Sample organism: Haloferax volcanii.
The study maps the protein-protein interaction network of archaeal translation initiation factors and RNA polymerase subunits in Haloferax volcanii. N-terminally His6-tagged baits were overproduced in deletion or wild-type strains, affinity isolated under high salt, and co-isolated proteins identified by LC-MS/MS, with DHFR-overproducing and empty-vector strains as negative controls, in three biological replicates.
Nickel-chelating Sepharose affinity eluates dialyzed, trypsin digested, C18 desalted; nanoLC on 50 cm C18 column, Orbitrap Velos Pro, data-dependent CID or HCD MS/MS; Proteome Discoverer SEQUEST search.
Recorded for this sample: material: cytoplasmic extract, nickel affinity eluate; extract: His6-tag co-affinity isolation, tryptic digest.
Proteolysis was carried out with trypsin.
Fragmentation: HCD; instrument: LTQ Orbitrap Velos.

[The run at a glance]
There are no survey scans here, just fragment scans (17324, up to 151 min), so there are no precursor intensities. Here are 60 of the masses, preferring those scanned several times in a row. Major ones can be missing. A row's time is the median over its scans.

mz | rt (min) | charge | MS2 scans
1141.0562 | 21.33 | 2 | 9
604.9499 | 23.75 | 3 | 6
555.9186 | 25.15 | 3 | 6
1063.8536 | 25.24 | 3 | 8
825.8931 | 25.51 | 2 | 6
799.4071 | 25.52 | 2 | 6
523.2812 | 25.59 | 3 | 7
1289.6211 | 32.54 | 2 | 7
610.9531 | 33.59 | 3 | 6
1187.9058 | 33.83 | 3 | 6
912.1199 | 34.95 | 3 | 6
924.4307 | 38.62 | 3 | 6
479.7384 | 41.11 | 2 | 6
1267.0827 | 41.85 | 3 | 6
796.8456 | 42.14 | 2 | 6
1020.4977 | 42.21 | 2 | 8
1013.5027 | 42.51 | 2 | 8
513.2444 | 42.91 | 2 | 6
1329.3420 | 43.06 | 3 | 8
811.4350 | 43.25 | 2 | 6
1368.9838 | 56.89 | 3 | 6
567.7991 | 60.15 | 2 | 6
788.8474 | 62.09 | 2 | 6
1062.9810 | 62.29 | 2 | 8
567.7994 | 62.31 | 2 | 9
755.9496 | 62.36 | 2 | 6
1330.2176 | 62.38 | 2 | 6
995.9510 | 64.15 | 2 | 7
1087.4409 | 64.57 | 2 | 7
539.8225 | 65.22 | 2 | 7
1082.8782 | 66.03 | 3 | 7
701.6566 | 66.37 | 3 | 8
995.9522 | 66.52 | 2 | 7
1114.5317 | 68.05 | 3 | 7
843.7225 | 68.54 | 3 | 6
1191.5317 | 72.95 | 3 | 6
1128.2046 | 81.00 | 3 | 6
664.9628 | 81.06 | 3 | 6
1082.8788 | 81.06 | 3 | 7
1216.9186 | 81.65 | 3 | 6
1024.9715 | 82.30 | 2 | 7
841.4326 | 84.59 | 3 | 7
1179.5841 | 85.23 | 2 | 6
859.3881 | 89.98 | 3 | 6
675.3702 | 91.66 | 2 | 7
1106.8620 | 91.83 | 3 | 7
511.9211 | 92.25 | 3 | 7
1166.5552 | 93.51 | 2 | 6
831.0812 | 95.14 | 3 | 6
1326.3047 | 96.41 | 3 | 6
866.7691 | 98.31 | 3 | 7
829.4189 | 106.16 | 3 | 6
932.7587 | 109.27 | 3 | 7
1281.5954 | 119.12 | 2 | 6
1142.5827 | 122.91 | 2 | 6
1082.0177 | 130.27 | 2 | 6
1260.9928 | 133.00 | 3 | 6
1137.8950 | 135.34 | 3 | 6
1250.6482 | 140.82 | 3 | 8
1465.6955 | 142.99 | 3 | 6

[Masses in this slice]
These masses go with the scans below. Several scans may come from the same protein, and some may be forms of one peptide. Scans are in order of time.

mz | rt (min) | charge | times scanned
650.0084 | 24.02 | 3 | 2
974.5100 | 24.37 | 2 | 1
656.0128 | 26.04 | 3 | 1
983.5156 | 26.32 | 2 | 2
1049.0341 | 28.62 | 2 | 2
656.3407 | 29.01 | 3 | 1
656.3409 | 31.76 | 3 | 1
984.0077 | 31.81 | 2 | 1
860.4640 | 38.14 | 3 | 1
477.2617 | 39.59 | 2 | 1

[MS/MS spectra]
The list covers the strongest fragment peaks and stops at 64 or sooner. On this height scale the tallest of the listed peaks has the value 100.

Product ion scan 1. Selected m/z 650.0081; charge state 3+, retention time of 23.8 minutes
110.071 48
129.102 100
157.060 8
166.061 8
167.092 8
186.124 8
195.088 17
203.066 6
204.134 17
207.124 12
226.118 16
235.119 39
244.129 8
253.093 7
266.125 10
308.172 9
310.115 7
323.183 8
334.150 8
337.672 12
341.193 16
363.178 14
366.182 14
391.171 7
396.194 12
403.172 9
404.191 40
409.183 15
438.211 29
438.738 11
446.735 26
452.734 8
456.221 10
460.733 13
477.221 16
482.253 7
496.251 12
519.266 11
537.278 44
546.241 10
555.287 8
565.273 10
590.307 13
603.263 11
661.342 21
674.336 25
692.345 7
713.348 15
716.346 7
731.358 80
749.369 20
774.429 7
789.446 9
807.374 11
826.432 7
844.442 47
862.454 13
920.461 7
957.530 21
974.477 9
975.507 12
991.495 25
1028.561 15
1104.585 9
Identified fragments: no ion series assigned
Suggested sequence: none found

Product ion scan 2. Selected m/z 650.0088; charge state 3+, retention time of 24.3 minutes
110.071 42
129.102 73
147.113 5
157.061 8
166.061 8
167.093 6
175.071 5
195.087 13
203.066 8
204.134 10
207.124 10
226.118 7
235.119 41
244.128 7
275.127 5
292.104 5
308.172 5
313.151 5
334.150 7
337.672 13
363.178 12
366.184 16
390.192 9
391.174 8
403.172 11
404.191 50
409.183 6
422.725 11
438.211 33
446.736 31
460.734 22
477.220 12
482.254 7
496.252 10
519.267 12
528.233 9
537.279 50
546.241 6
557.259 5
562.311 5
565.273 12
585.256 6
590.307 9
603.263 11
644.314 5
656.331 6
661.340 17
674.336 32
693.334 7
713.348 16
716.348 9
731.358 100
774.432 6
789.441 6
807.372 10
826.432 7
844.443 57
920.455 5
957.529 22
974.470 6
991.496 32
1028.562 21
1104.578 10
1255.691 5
Identified fragments:
| m/z | ion |
|---|---|
| 147.11 | y1+ |
| 204.13 | y2+ |
| 438.21 | y4+ |
| 537.28 | y5+ |
| 674.34 | y6+ |
| 337.67 | y6++ |
| 731.36 | y7+ |
| 366.18 | y7++ |
| 844.44 | y8+ |
| 422.73 | y8++ |
| 957.53 | y9+ |
| 1028.56 | y10+ |
| 1255.69 | y12+ |
| 203.07 | b2+ |
| 565.27 | b5+ |
| 693.33 | b6+ |
| 807.37 | b7+ |
| 404.19 | b7++ |
| 920.46 | b8+ |
| 460.73 | b8++ |
| 991.50 | b9+ |
| 496.25 | b9++ |
| 1104.58 | b10+ |
| 129.10 | y1-H2O+ |
| 519.27 | y5-H2O+ |
| 656.33 | y6-H2O+ |
| 713.35 | y7-H2O+ |
| 826.43 | y8-H2O+ |
| 313.15 | b3-H2O+ |
| 974.47 | b9-NH3+ |
| 175.07 | a2+ |
| 167.09 | int. GH-CO |
| 195.09 | int. GH |
| 207.12 | int. PH-CO |
| 235.12 | int. PH |
| 244.13 | int. DK |
| 292.10 | int. D(-18.01)HG |
| 308.17 | int. IGH |
| 334.15 | int. HVD(-18.01) |
| 363.18 | int. PHQ |
| 391.17 | int. GHVD(-18.01) |
| 477.22 | int. PHQN |
| 590.31 | int. PHQNL |
| 661.34 | int. PHQNLA |
| 110.07 | immonium H |
Suggested sequence: SDKPHQNLAIIGHVD(-18.01)HGK (fairly confident, 85%)

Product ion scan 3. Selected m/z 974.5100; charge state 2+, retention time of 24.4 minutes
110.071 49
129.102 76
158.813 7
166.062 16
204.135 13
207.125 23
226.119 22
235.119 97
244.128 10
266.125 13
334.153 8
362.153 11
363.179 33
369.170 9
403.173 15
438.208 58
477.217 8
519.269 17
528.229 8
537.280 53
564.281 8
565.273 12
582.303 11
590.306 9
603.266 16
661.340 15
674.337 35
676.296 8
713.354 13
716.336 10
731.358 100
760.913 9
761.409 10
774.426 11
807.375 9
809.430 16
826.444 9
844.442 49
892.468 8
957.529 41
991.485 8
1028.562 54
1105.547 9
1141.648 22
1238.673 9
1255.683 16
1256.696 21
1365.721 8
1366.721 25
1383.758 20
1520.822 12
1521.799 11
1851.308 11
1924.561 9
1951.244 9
The same neutral mass as scan 2, in a different charge state and at about the same time. Recurring here: that scan's y4+, y5+, y6+, y7+, y8+, y9+, y10+ and y12+.
Identified fragments:
| m/z | ion |
|---|---|
| 204.14 | y2+ |
| 438.21 | y4+ |
| 537.28 | y5+ |
| 674.34 | y6+ |
| 731.36 | y7+ |
| 844.44 | y8+ |
| 957.53 | y9+ |
| 1028.56 | y10+ |
| 1141.65 | y11+ |
| 1255.68 | y12+ |
| 1383.76 | y13+ |
| 1520.82 | y14+ |
| 760.91 | y14++ |
| 809.43 | y15++ |
| 565.27 | b5+ |
| 807.38 | b7+ |
| 991.49 | b9+ |
| 129.10 | y1-H2O+ |
| 519.27 | y5-H2O+ |
| 713.35 | y7-H2O+ |
| 826.44 | y8-H2O+ |
| 1238.67 | y12-NH3+ |
| 1365.72 | y13-H2O+ |
| 1366.72 | y13-NH3+ |
| 676.30 | b6-NH3+ |
| 1256.70 | b12-H2O+ |
| 892.47 | b17-H2O++ |
| 207.13 | int. PH-CO |
| 235.12 | int. PH |
| 244.13 | int. DK |
| 266.13 | int. HQ |
| 334.15 | int. HVD(-18.01) |
| 363.18 | int. PHQ |
| 477.22 | int. PHQN |
| 590.31 | int. PHQNL |
| 661.34 | int. PHQNLA |
| 110.07 | immonium H |
| 761.41 | y14++ 13C |
Suggested sequence: SDKPHQNLAIIGHVD(-18.01)HGK (fairly confident, 85%)

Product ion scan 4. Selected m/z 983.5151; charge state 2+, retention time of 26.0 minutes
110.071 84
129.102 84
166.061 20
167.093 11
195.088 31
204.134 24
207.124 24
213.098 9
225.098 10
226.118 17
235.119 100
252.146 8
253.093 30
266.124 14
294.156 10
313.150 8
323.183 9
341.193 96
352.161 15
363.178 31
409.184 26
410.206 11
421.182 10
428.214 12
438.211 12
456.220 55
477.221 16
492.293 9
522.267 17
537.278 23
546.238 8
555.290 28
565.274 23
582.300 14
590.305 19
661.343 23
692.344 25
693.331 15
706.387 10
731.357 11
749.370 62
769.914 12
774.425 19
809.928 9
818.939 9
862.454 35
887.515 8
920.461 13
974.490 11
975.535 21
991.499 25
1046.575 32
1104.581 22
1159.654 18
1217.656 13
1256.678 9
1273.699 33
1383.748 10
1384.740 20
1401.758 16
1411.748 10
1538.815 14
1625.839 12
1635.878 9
Against scan 3, this peptide measures about 18.01 Da heavier. The peaks in common include scan 3's b5+, b9+ and y2+. Moved by the same mass: scan 3's y4+ to 456.22, y5+ to 555.29, y6+ to 692.34, y7+ to 749.37, y8+ to 862.45.
Identified fragments:
| m/z | ion |
|---|---|
| 204.13 | y2+ |
| 341.19 | y3+ |
| 456.22 | y4+ |
| 555.29 | y5+ |
| 692.34 | y6+ |
| 749.37 | y7+ |
| 862.45 | y8+ |
| 975.54 | y9+ |
| 1046.58 | y10+ |
| 1159.65 | y11+ |
| 1273.70 | y12+ |
| 1401.76 | y13+ |
| 1538.82 | y14+ |
| 769.91 | y14++ |
| 1635.88 | y15+ |
| 428.21 | b4+ |
| 565.27 | b5+ |
| 693.33 | b6+ |
| 920.46 | b8+ |
| 991.50 | b9+ |
| 1104.58 | b10+ |
| 1217.66 | b11+ |
| 1411.75 | b13+ |
| 1625.84 | b15+ |
| 129.10 | y1-H2O+ |
| 323.18 | y3-H2O+ |
| 438.21 | y4-H2O+ |
| 537.28 | y5-H2O+ |
| 731.36 | y7-H2O+ |
| 1383.75 | y13-H2O+ |
| 1384.74 | y13-NH3+ |
| 809.93 | y15-NH3++ |
| 313.15 | b3-H2O+ |
| 410.21 | b4-H2O+ |
| 1256.68 | b12-H2O+ |
| 167.09 | int. GH-CO |
| 195.09 | int. GH |
| 207.12 | int. PH-CO |
| 225.10 | int. DH-CO |
| 235.12 | int. PH |
| 253.09 | int. DH |
| 266.12 | int. HQ |
| 294.16 | int. GHV |
| 352.16 | int. HVD |
| 363.18 | int. PHQ |
| 409.18 | int. GHVD |
| 477.22 | int. PHQN |
| 590.31 | int. PHQNL |
| 661.34 | int. PHQNLA |
| 110.07 | immonium H |
Suggested sequence: SDKPHQNLAIIGHVDHGK (confident, 99%)

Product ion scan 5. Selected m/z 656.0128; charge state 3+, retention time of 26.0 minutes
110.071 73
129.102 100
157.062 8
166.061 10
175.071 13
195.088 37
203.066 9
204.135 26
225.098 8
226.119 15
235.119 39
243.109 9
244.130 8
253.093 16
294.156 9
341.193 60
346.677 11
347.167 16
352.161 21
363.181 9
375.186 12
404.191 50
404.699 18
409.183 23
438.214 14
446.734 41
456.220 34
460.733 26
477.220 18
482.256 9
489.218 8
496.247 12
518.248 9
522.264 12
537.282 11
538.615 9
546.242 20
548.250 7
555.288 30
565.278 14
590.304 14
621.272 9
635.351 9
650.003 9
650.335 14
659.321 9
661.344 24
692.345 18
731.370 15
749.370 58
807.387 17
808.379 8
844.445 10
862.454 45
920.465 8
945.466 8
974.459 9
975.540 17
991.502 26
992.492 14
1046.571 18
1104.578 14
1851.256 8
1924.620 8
Same neutral mass as scan 4, at another charge and at about the same time. Recurring here: scan 4's y3+, y4+, y5+, y6+, y7+, y8+, y9+ and y10+.
Identified fragments:
| m/z | ion |
|---|---|
| 204.14 | y2+ |
| 341.19 | y3+ |
| 456.22 | y4+ |
| 555.29 | y5+ |
| 692.35 | y6+ |
| 346.68 | y6++ |
| 749.37 | y7+ |
| 375.19 | y7++ |
| 862.45 | y8+ |
| 975.54 | y9+ |
| 1046.57 | y10+ |
| 203.07 | b2+ |
| 565.28 | b5+ |
| 347.17 | b6++ |
| 807.39 | b7+ |
| 404.19 | b7++ |
| 920.47 | b8+ |
| 460.73 | b8++ |
| 991.50 | b9+ |
| 496.25 | b9++ |
| 1104.58 | b10+ |
| 129.10 | y1-H2O+ |
| 438.21 | y4-H2O+ |
| 537.28 | y5-H2O+ |
| 731.37 | y7-H2O+ |
| 844.45 | y8-H2O+ |
| 548.25 | b5-NH3+ |
| 974.46 | b9-NH3+ |
| 175.07 | a2+ |
| 650.00 | precursor-H2O+++ |
| 650.34 | precursor-NH3+++ |
| 195.09 | int. GH |
| 225.10 | int. DH-CO |
| 235.12 | int. PH |
| 243.11 | int. QN |
| 244.13 | int. DK |
| 253.09 | int. DH |
| 294.16 | int. GHV |
| 352.16 | int. HVD |
| 363.18 | int. PHQ |
| 409.18 | int. GHVD |
| 477.22 | int. PHQN |
| 489.22 | int. HVDH |
| 590.30 | int. PHQNL |
| 661.34 | int. PHQNLA |
| 110.07 | immonium H |
Suggested sequence: SDKPHQNLAIIGHVDHGK (confident, 99%)

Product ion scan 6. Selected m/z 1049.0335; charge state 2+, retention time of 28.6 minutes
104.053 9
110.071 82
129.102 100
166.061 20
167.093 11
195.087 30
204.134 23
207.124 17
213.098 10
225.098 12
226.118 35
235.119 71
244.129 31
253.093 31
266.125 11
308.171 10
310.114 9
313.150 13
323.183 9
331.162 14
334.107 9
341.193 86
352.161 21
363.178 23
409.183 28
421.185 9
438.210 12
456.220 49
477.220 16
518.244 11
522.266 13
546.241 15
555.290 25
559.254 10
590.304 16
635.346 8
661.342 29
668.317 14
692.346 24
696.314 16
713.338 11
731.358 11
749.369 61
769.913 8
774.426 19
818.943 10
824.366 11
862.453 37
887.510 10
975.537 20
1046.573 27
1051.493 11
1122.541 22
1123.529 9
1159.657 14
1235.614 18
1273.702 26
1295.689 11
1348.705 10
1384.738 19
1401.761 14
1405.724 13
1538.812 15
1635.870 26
Against scan 5, this peptide measures about 131.04 Da heavier. Shared peaks include that scan's y3+, y4+, y5+, y6+, y7+, y8+, y9+ and y10+. Shifted by that mass: scan 5's b2+ to 334.11 (b3+ here), b5+ to 696.31 (b6+ here), b8+ to 1051.49 (b9+ here), b9+ to 1122.54 (b10+ here), b10+ to 1235.61 (b11+ here).
Identified fragments:
| m/z | ion |
|---|---|
| 204.13 | y2+ |
| 341.19 | y3+ |
| 456.22 | y4+ |
| 555.29 | y5+ |
| 692.35 | y6+ |
| 749.37 | y7+ |
| 862.45 | y8+ |
| 975.54 | y9+ |
| 1046.57 | y10+ |
| 1159.66 | y11+ |
| 1273.70 | y12+ |
| 1401.76 | y13+ |
| 1538.81 | y14+ |
| 769.91 | y14++ |
| 1635.87 | y15+ |
| 334.11 | b3+ |
| 559.25 | b5+ |
| 696.31 | b6+ |
| 824.37 | b7+ |
| 1051.49 | b9+ |
| 1122.54 | b10+ |
| 1235.61 | b11+ |
| 1348.71 | b12+ |
| 1405.72 | b13+ |
| 129.10 | y1-H2O+ |
| 323.18 | y3-H2O+ |
| 438.21 | y4-H2O+ |
| 731.36 | y7-H2O+ |
| 1384.74 | y13-NH3+ |
| 668.32 | a6+ |
| 167.09 | int. GH-CO |
| 195.09 | int. GH |
| 207.12 | int. PH-CO |
| 225.10 | int. DH-CO |
| 235.12 | int. PH |
| 244.13 | int. DK |
| 253.09 | int. DH |
| 266.13 | int. HQ |
| 308.17 | int. IGH |
| 310.11 | int. DHG |
| 313.15 | int. SDK-H2O |
| 331.16 | int. SDK |
| 352.16 | int. HVD |
| 363.18 | int. PHQ |
| 409.18 | int. GHVD |
| 477.22 | int. PHQN |
| 590.30 | int. PHQNL |
| 661.34 | int. PHQNLA |
| 104.05 | immonium M |
| 110.07 | immonium H |
Suggested sequence: MSDKPHQNLAIIGHVDHGK (leaning, 75%); alternatively M(+15.99)ADKPHQNLAIIGHVDHGK (doubtful, 20%)

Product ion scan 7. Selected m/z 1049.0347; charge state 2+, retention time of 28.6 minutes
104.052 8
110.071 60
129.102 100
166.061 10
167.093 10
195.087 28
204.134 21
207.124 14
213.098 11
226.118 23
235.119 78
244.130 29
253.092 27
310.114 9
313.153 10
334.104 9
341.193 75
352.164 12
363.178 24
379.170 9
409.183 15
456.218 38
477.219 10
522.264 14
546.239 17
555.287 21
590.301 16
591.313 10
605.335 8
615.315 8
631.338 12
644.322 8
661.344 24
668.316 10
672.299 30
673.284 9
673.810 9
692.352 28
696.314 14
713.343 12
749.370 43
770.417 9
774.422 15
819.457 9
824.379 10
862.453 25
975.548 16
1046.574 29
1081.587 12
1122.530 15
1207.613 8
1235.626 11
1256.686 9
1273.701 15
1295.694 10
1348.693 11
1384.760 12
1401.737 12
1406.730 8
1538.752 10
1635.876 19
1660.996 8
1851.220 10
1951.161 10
Relative to scan 5, the neutral mass is about 131.04 Da heavier. Shared peaks include scan 5's y3+, y4+, y5+, y6+, y7+, y8+, y9+ and y10+. Moved by the same mass: that scan's b2+ to 334.10 (b3+ here), b5+ to 696.31 (b6+ here), b9+ to 1122.53 (b10+ here), b10+ to 1235.63 (b11+ here).
Identified fragments:
| m/z | ion |
|---|---|
| 204.13 | y2+ |
| 341.19 | y3+ |
| 456.22 | y4+ |
| 555.29 | y5+ |
| 692.35 | y6+ |
| 749.37 | y7+ |
| 862.45 | y8+ |
| 975.55 | y9+ |
| 1046.57 | y10+ |
| 1273.70 | y12+ |
| 1401.74 | y13+ |
| 1635.88 | y15+ |
| 334.10 | b3+ |
| 696.31 | b6+ |
| 824.38 | b7+ |
| 1122.53 | b10+ |
| 1235.63 | b11+ |
| 1348.69 | b12+ |
| 129.10 | y1-H2O+ |
| 1256.69 | y12-NH3+ |
| 1384.76 | y13-NH3+ |
| 668.32 | a6+ |
| 167.09 | int. GH-CO |
| 195.09 | int. GH |
| 207.12 | int. PH-CO |
| 235.12 | int. PH |
| 244.13 | int. DK |
| 253.09 | int. DH |
| 310.11 | int. DHG |
| 352.16 | int. HVD |
| 363.18 | int. PHQ |
| 409.18 | int. GHVD |
| 477.22 | int. PHQN |
| 590.30 | int. PHQNL |
| 661.34 | int. PHQNLA |
| 104.05 | immonium M |
| 110.07 | immonium H |
Suggested sequence: MSDKPHQNLAIIGHVDHGK (leaning, 70%); alternatively M(+15.99)ADKPHQNLAIIGHVDHGK (doubtful, 30%)

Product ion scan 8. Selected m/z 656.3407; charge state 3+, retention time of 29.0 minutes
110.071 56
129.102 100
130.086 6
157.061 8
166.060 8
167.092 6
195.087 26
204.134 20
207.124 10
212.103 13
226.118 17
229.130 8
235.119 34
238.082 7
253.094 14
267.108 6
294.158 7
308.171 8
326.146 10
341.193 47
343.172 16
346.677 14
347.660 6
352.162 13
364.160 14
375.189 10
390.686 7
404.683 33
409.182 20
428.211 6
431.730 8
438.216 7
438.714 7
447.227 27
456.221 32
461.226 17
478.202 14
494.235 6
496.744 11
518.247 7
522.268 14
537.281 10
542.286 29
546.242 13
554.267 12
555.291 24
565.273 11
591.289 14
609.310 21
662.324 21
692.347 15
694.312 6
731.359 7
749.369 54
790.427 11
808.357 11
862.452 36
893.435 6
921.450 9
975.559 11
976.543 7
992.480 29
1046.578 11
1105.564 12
Against scan 5, this peptide measures about 0.98 Da heavier. Recurring here: that scan's y4+, y5+, y6+, y6++, y7+, y7++, y8+ and y10+. Moved by the same mass, divided by the ion's charge: scan 5's b6++ to 347.66, b7+ to 808.36, b7++ to 404.68, b8+ to 921.45, b8++ to 461.23.
Identified fragments:
| m/z | ion |
|---|---|
| 204.13 | y2+ |
| 341.19 | y3+ |
| 456.22 | y4+ |
| 555.29 | y5+ |
| 692.35 | y6+ |
| 346.68 | y6++ |
| 749.37 | y7+ |
| 375.19 | y7++ |
| 862.45 | y8+ |
| 431.73 | y8++ |
| 1046.58 | y10+ |
| 428.21 | b4+ |
| 565.27 | b5+ |
| 694.31 | b6+ |
| 347.66 | b6++ |
| 808.36 | b7+ |
| 404.68 | b7++ |
| 921.45 | b8+ |
| 461.23 | b8++ |
| 992.48 | b9+ |
| 496.74 | b9++ |
| 1105.56 | b10+ |
| 129.10 | y1-H2O+ |
| 130.09 | y1-NH3+ |
| 537.28 | y5-H2O+ |
| 731.36 | y7-H2O+ |
| 167.09 | int. GH-CO |
| 195.09 | int. GH |
| 207.12 | int. PH-CO |
| 235.12 | int. PH |
| 253.09 | int. DH |
| 267.11 | int. HQ(+0.98) |
| 294.16 | int. GHV |
| 308.17 | int. IGH |
| 352.16 | int. HVD |
| 364.16 | int. PHQ(+0.98) |
| 409.18 | int. GHVD |
| 478.20 | int. PHQ(+0.98)N |
| 494.24 | int. HQ(+0.98)NL |
| 591.29 | int. PHQ(+0.98)NL |
| 662.32 | int. PHQ(+0.98)NLA |
| 110.07 | immonium H |
Suggested sequence: SDKPHQ(+0.98)NLAIIGHVDHGK (fairly confident, 95%)

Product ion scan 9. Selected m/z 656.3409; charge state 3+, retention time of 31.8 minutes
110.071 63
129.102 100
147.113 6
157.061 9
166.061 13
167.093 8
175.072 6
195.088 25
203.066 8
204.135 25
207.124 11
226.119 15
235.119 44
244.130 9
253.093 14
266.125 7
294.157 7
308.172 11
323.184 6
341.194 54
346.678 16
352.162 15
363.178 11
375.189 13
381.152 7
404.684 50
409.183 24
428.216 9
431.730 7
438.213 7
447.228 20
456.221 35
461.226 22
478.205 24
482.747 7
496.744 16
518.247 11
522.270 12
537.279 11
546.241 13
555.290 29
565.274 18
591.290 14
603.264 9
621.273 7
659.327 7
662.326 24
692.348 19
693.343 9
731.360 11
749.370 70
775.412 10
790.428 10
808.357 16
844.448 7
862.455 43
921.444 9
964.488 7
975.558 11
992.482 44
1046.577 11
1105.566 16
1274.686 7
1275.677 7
The same precursor as scan 8, but 3 min later. A modification may sit on another residue here, which would move the fragments between the two sites. Recurring here: that scan's y5+, y6+, y6++, y7+, y7++, y8+, y8++ and y10+.
Identified fragments:
| m/z | ion |
|---|---|
| 147.11 | y1+ |
| 204.14 | y2+ |
| 341.19 | y3+ |
| 456.22 | y4+ |
| 555.29 | y5+ |
| 692.35 | y6+ |
| 346.68 | y6++ |
| 749.37 | y7+ |
| 375.19 | y7++ |
| 862.46 | y8+ |
| 431.73 | y8++ |
| 1046.58 | y10+ |
| 1274.69 | y12+ |
| 203.07 | b2+ |
| 428.22 | b4+ |
| 565.27 | b5+ |
| 808.36 | b7+ |
| 404.68 | b7++ |
| 921.44 | b8+ |
| 461.23 | b8++ |
| 992.48 | b9+ |
| 496.74 | b9++ |
| 1105.57 | b10+ |
| 1275.68 | b12+ |
| 129.10 | y1-H2O+ |
| 323.18 | y3-H2O+ |
| 438.21 | y4-H2O+ |
| 537.28 | y5-H2O+ |
| 731.36 | y7-H2O+ |
| 844.45 | y8-H2O+ |
| 175.07 | a2+ |
| 964.49 | a9+ |
| 167.09 | int. GH-CO |
| 195.09 | int. GH |
| 207.12 | int. PH-CO |
| 235.12 | int. PH |
| 244.13 | int. DK |
| 253.09 | int. DH |
| 266.13 | int. HQ |
| 294.16 | int. GHV |
| 308.17 | int. IGH |
| 352.16 | int. HVD |
| 363.18 | int. PHQ |
| 381.15 | int. HQN(+0.98) |
| 409.18 | int. GHVD |
| 478.21 | int. PHQN(+0.98) |
| 591.29 | int. PHQN(+0.98)L |
| 662.33 | int. PHQN(+0.98)LA |
| 110.07 | immonium H |
Suggested sequence: SDKPHQN(+0.98)LAIIGHVDHGK (confident, 98%)

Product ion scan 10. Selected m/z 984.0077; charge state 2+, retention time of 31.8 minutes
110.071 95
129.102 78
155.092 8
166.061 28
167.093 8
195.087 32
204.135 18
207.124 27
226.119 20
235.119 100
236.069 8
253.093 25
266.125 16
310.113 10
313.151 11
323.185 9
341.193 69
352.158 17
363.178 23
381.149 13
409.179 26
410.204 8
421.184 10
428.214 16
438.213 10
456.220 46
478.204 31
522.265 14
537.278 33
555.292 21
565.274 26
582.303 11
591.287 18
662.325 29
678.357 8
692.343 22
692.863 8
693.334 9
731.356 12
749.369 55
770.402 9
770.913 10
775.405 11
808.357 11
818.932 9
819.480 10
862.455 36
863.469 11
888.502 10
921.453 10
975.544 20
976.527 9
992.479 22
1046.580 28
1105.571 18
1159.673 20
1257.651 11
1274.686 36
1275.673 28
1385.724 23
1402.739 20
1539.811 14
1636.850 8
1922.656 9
Same neutral mass as scan 9, at another charge and at about the same time. Recurring here: scan 9's y3+, y4+, y5+, y6+, y7+, y8+, y10+ and y12+.
Identified fragments:
| m/z | ion |
|---|---|
| 204.14 | y2+ |
| 341.19 | y3+ |
| 456.22 | y4+ |
| 555.29 | y5+ |
| 692.34 | y6+ |
| 749.37 | y7+ |
| 862.46 | y8+ |
| 975.54 | y9+ |
| 1046.58 | y10+ |
| 1159.67 | y11+ |
| 1274.69 | y12+ |
| 1402.74 | y13+ |
| 1539.81 | y14+ |
| 770.40 | y14++ |
| 1636.85 | y15+ |
| 818.93 | y15++ |
| 428.21 | b4+ |
| 565.27 | b5+ |
| 693.33 | b6+ |
| 808.36 | b7+ |
| 921.45 | b8+ |
| 992.48 | b9+ |
| 1105.57 | b10+ |
| 1275.67 | b12+ |
| 129.10 | y1-H2O+ |
| 323.19 | y3-H2O+ |
| 438.21 | y4-H2O+ |
| 537.28 | y5-H2O+ |
| 731.36 | y7-H2O+ |
| 1385.72 | y13-NH3+ |
| 692.86 | y13-H2O++ |
| 313.15 | b3-H2O+ |
| 410.20 | b4-H2O+ |
| 1257.65 | b12-H2O+ |
| 167.09 | int. GH-CO |
| 195.09 | int. GH |
| 207.12 | int. PH-CO |
| 235.12 | int. PH |
| 253.09 | int. DH |
| 266.13 | int. HQ |
| 310.11 | int. DHG |
| 363.18 | int. PHQ |
| 381.15 | int. HQN(+0.98) |
| 478.20 | int. PHQN(+0.98) |
| 591.29 | int. PHQN(+0.98)L |
| 662.33 | int. PHQN(+0.98)LA |
| 110.07 | immonium H |
Suggested sequence: SDKPHQN(+0.98)LAIIGHVDHGK (confident, 99%)

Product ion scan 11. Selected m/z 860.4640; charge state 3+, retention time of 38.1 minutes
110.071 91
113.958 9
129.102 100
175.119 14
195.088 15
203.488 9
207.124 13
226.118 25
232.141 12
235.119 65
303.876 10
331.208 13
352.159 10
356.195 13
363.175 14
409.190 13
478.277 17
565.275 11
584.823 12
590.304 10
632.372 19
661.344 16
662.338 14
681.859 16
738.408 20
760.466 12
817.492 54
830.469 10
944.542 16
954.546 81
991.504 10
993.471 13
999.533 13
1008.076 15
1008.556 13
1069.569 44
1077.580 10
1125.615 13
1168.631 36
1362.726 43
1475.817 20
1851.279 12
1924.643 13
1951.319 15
Compared with scan 5, the neutral mass is about 613.35 Da heavier. Recurring here: that scan's b5+ and b9+. Shifted by that mass: scan 5's y2+ to 817.49 (y8+ here), y3+ to 954.55 (y9+ here), y4+ to 1069.57 (y10+ here), y5+ to 1168.63 (y11+ here), y7+ to 1362.73 (y13+ here).
Identified fragments:
| m/z | ion |
|---|---|
| 175.12 | y1+ |
| 232.14 | y2+ |
| 331.21 | y3+ |
| 632.37 | y6+ |
| 760.47 | y7+ |
| 817.49 | y8+ |
| 954.55 | y9+ |
| 1069.57 | y10+ |
| 1168.63 | y11+ |
| 584.82 | y11++ |
| 1362.73 | y13+ |
| 681.86 | y13++ |
| 1475.82 | y14+ |
| 738.41 | y14++ |
| 830.47 | y16++ |
| 1008.08 | y19++ |
| 565.28 | b5+ |
| 991.50 | b9+ |
| 999.53 | y19-NH3++ |
| 195.09 | int. GH |
| 207.12 | int. PH-CO |
| 235.12 | int. PH |
| 352.16 | int. HVD |
| 356.20 | int. QNL |
| 363.18 | int. PHQ |
| 590.30 | int. PHQNL |
| 661.34 | int. PHQNLA |
| 110.07 | immonium H |
Suggested sequence: SDKPHQNLAIIGHVDHGKSTLVGR (confident, 99%)

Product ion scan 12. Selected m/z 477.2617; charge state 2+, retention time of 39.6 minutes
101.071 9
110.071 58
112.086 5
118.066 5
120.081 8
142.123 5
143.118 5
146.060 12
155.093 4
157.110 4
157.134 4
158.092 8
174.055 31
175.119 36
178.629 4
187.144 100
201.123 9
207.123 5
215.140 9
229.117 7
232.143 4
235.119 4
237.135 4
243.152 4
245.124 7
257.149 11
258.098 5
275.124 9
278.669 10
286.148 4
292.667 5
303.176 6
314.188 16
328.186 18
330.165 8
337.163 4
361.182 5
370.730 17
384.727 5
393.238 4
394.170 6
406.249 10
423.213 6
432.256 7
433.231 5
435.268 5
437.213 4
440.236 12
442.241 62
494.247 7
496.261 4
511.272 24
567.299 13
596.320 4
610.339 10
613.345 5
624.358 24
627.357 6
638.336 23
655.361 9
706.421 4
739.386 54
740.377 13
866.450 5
Identified fragments:
| m/z | ion |
|---|---|
| 175.12 | y1+ |
| 303.18 | y2+ |
| 440.24 | y3+ |
| 511.27 | y4+ |
| 624.36 | y5+ |
| 739.39 | y6+ |
| 215.14 | b2+ |
| 330.17 | b3+ |
| 158.09 | y1-NH3+ |
| 286.15 | y2-NH3+ |
| 423.21 | y3-NH3+ |
| 494.25 | y4-NH3+ |
| 187.14 | a2+ |
| 201.12 | int. ID-CO |
| 229.12 | int. ID |
| 337.16 | int. AHQ |
| 437.21 | int. DIAH |
| 101.07 | immonium Q |
| 110.07 | immonium H |
| 112.09 | immonium R-NH3 |
Suggested sequence: TIDIAHQR (confident, 99%)

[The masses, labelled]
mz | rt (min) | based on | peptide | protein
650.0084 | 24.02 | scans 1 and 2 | SDKPHQNLAIIGHVD(-18.01)HGK | tuf
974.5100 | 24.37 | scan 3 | SDKPHQNLAIIGHVD(-18.01)HGK | tuf
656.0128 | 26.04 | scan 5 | SDKPHQNLAIIGHVDHGK | tuf
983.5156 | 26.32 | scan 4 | SDKPHQNLAIIGHVDHGK | tuf
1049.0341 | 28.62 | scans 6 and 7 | MSDKPHQNLAIIGHVDHGK (uncertain) | tuf, if the peptide is right
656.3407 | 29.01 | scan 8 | SDKPHQ(+0.98)NLAIIGHVDHGK | tuf
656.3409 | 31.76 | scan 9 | SDKPHQN(+0.98)LAIIGHVDHGK | tuf
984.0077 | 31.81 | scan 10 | SDKPHQN(+0.98)LAIIGHVDHGK | tuf
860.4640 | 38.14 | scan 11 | SDKPHQNLAIIGHVDHGKSTLVGR | tuf
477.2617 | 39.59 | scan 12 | TIDIAHQR | a variant or close relative of tuf

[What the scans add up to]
- Scans 2, 3, 4, 5, 8, 9, 10, 11 and 12: 3 peptides of Elongation factor 1-alpha (tuf, A0A6C0USX6) or of its close relatives. Scans 6 and 7 may belong here too.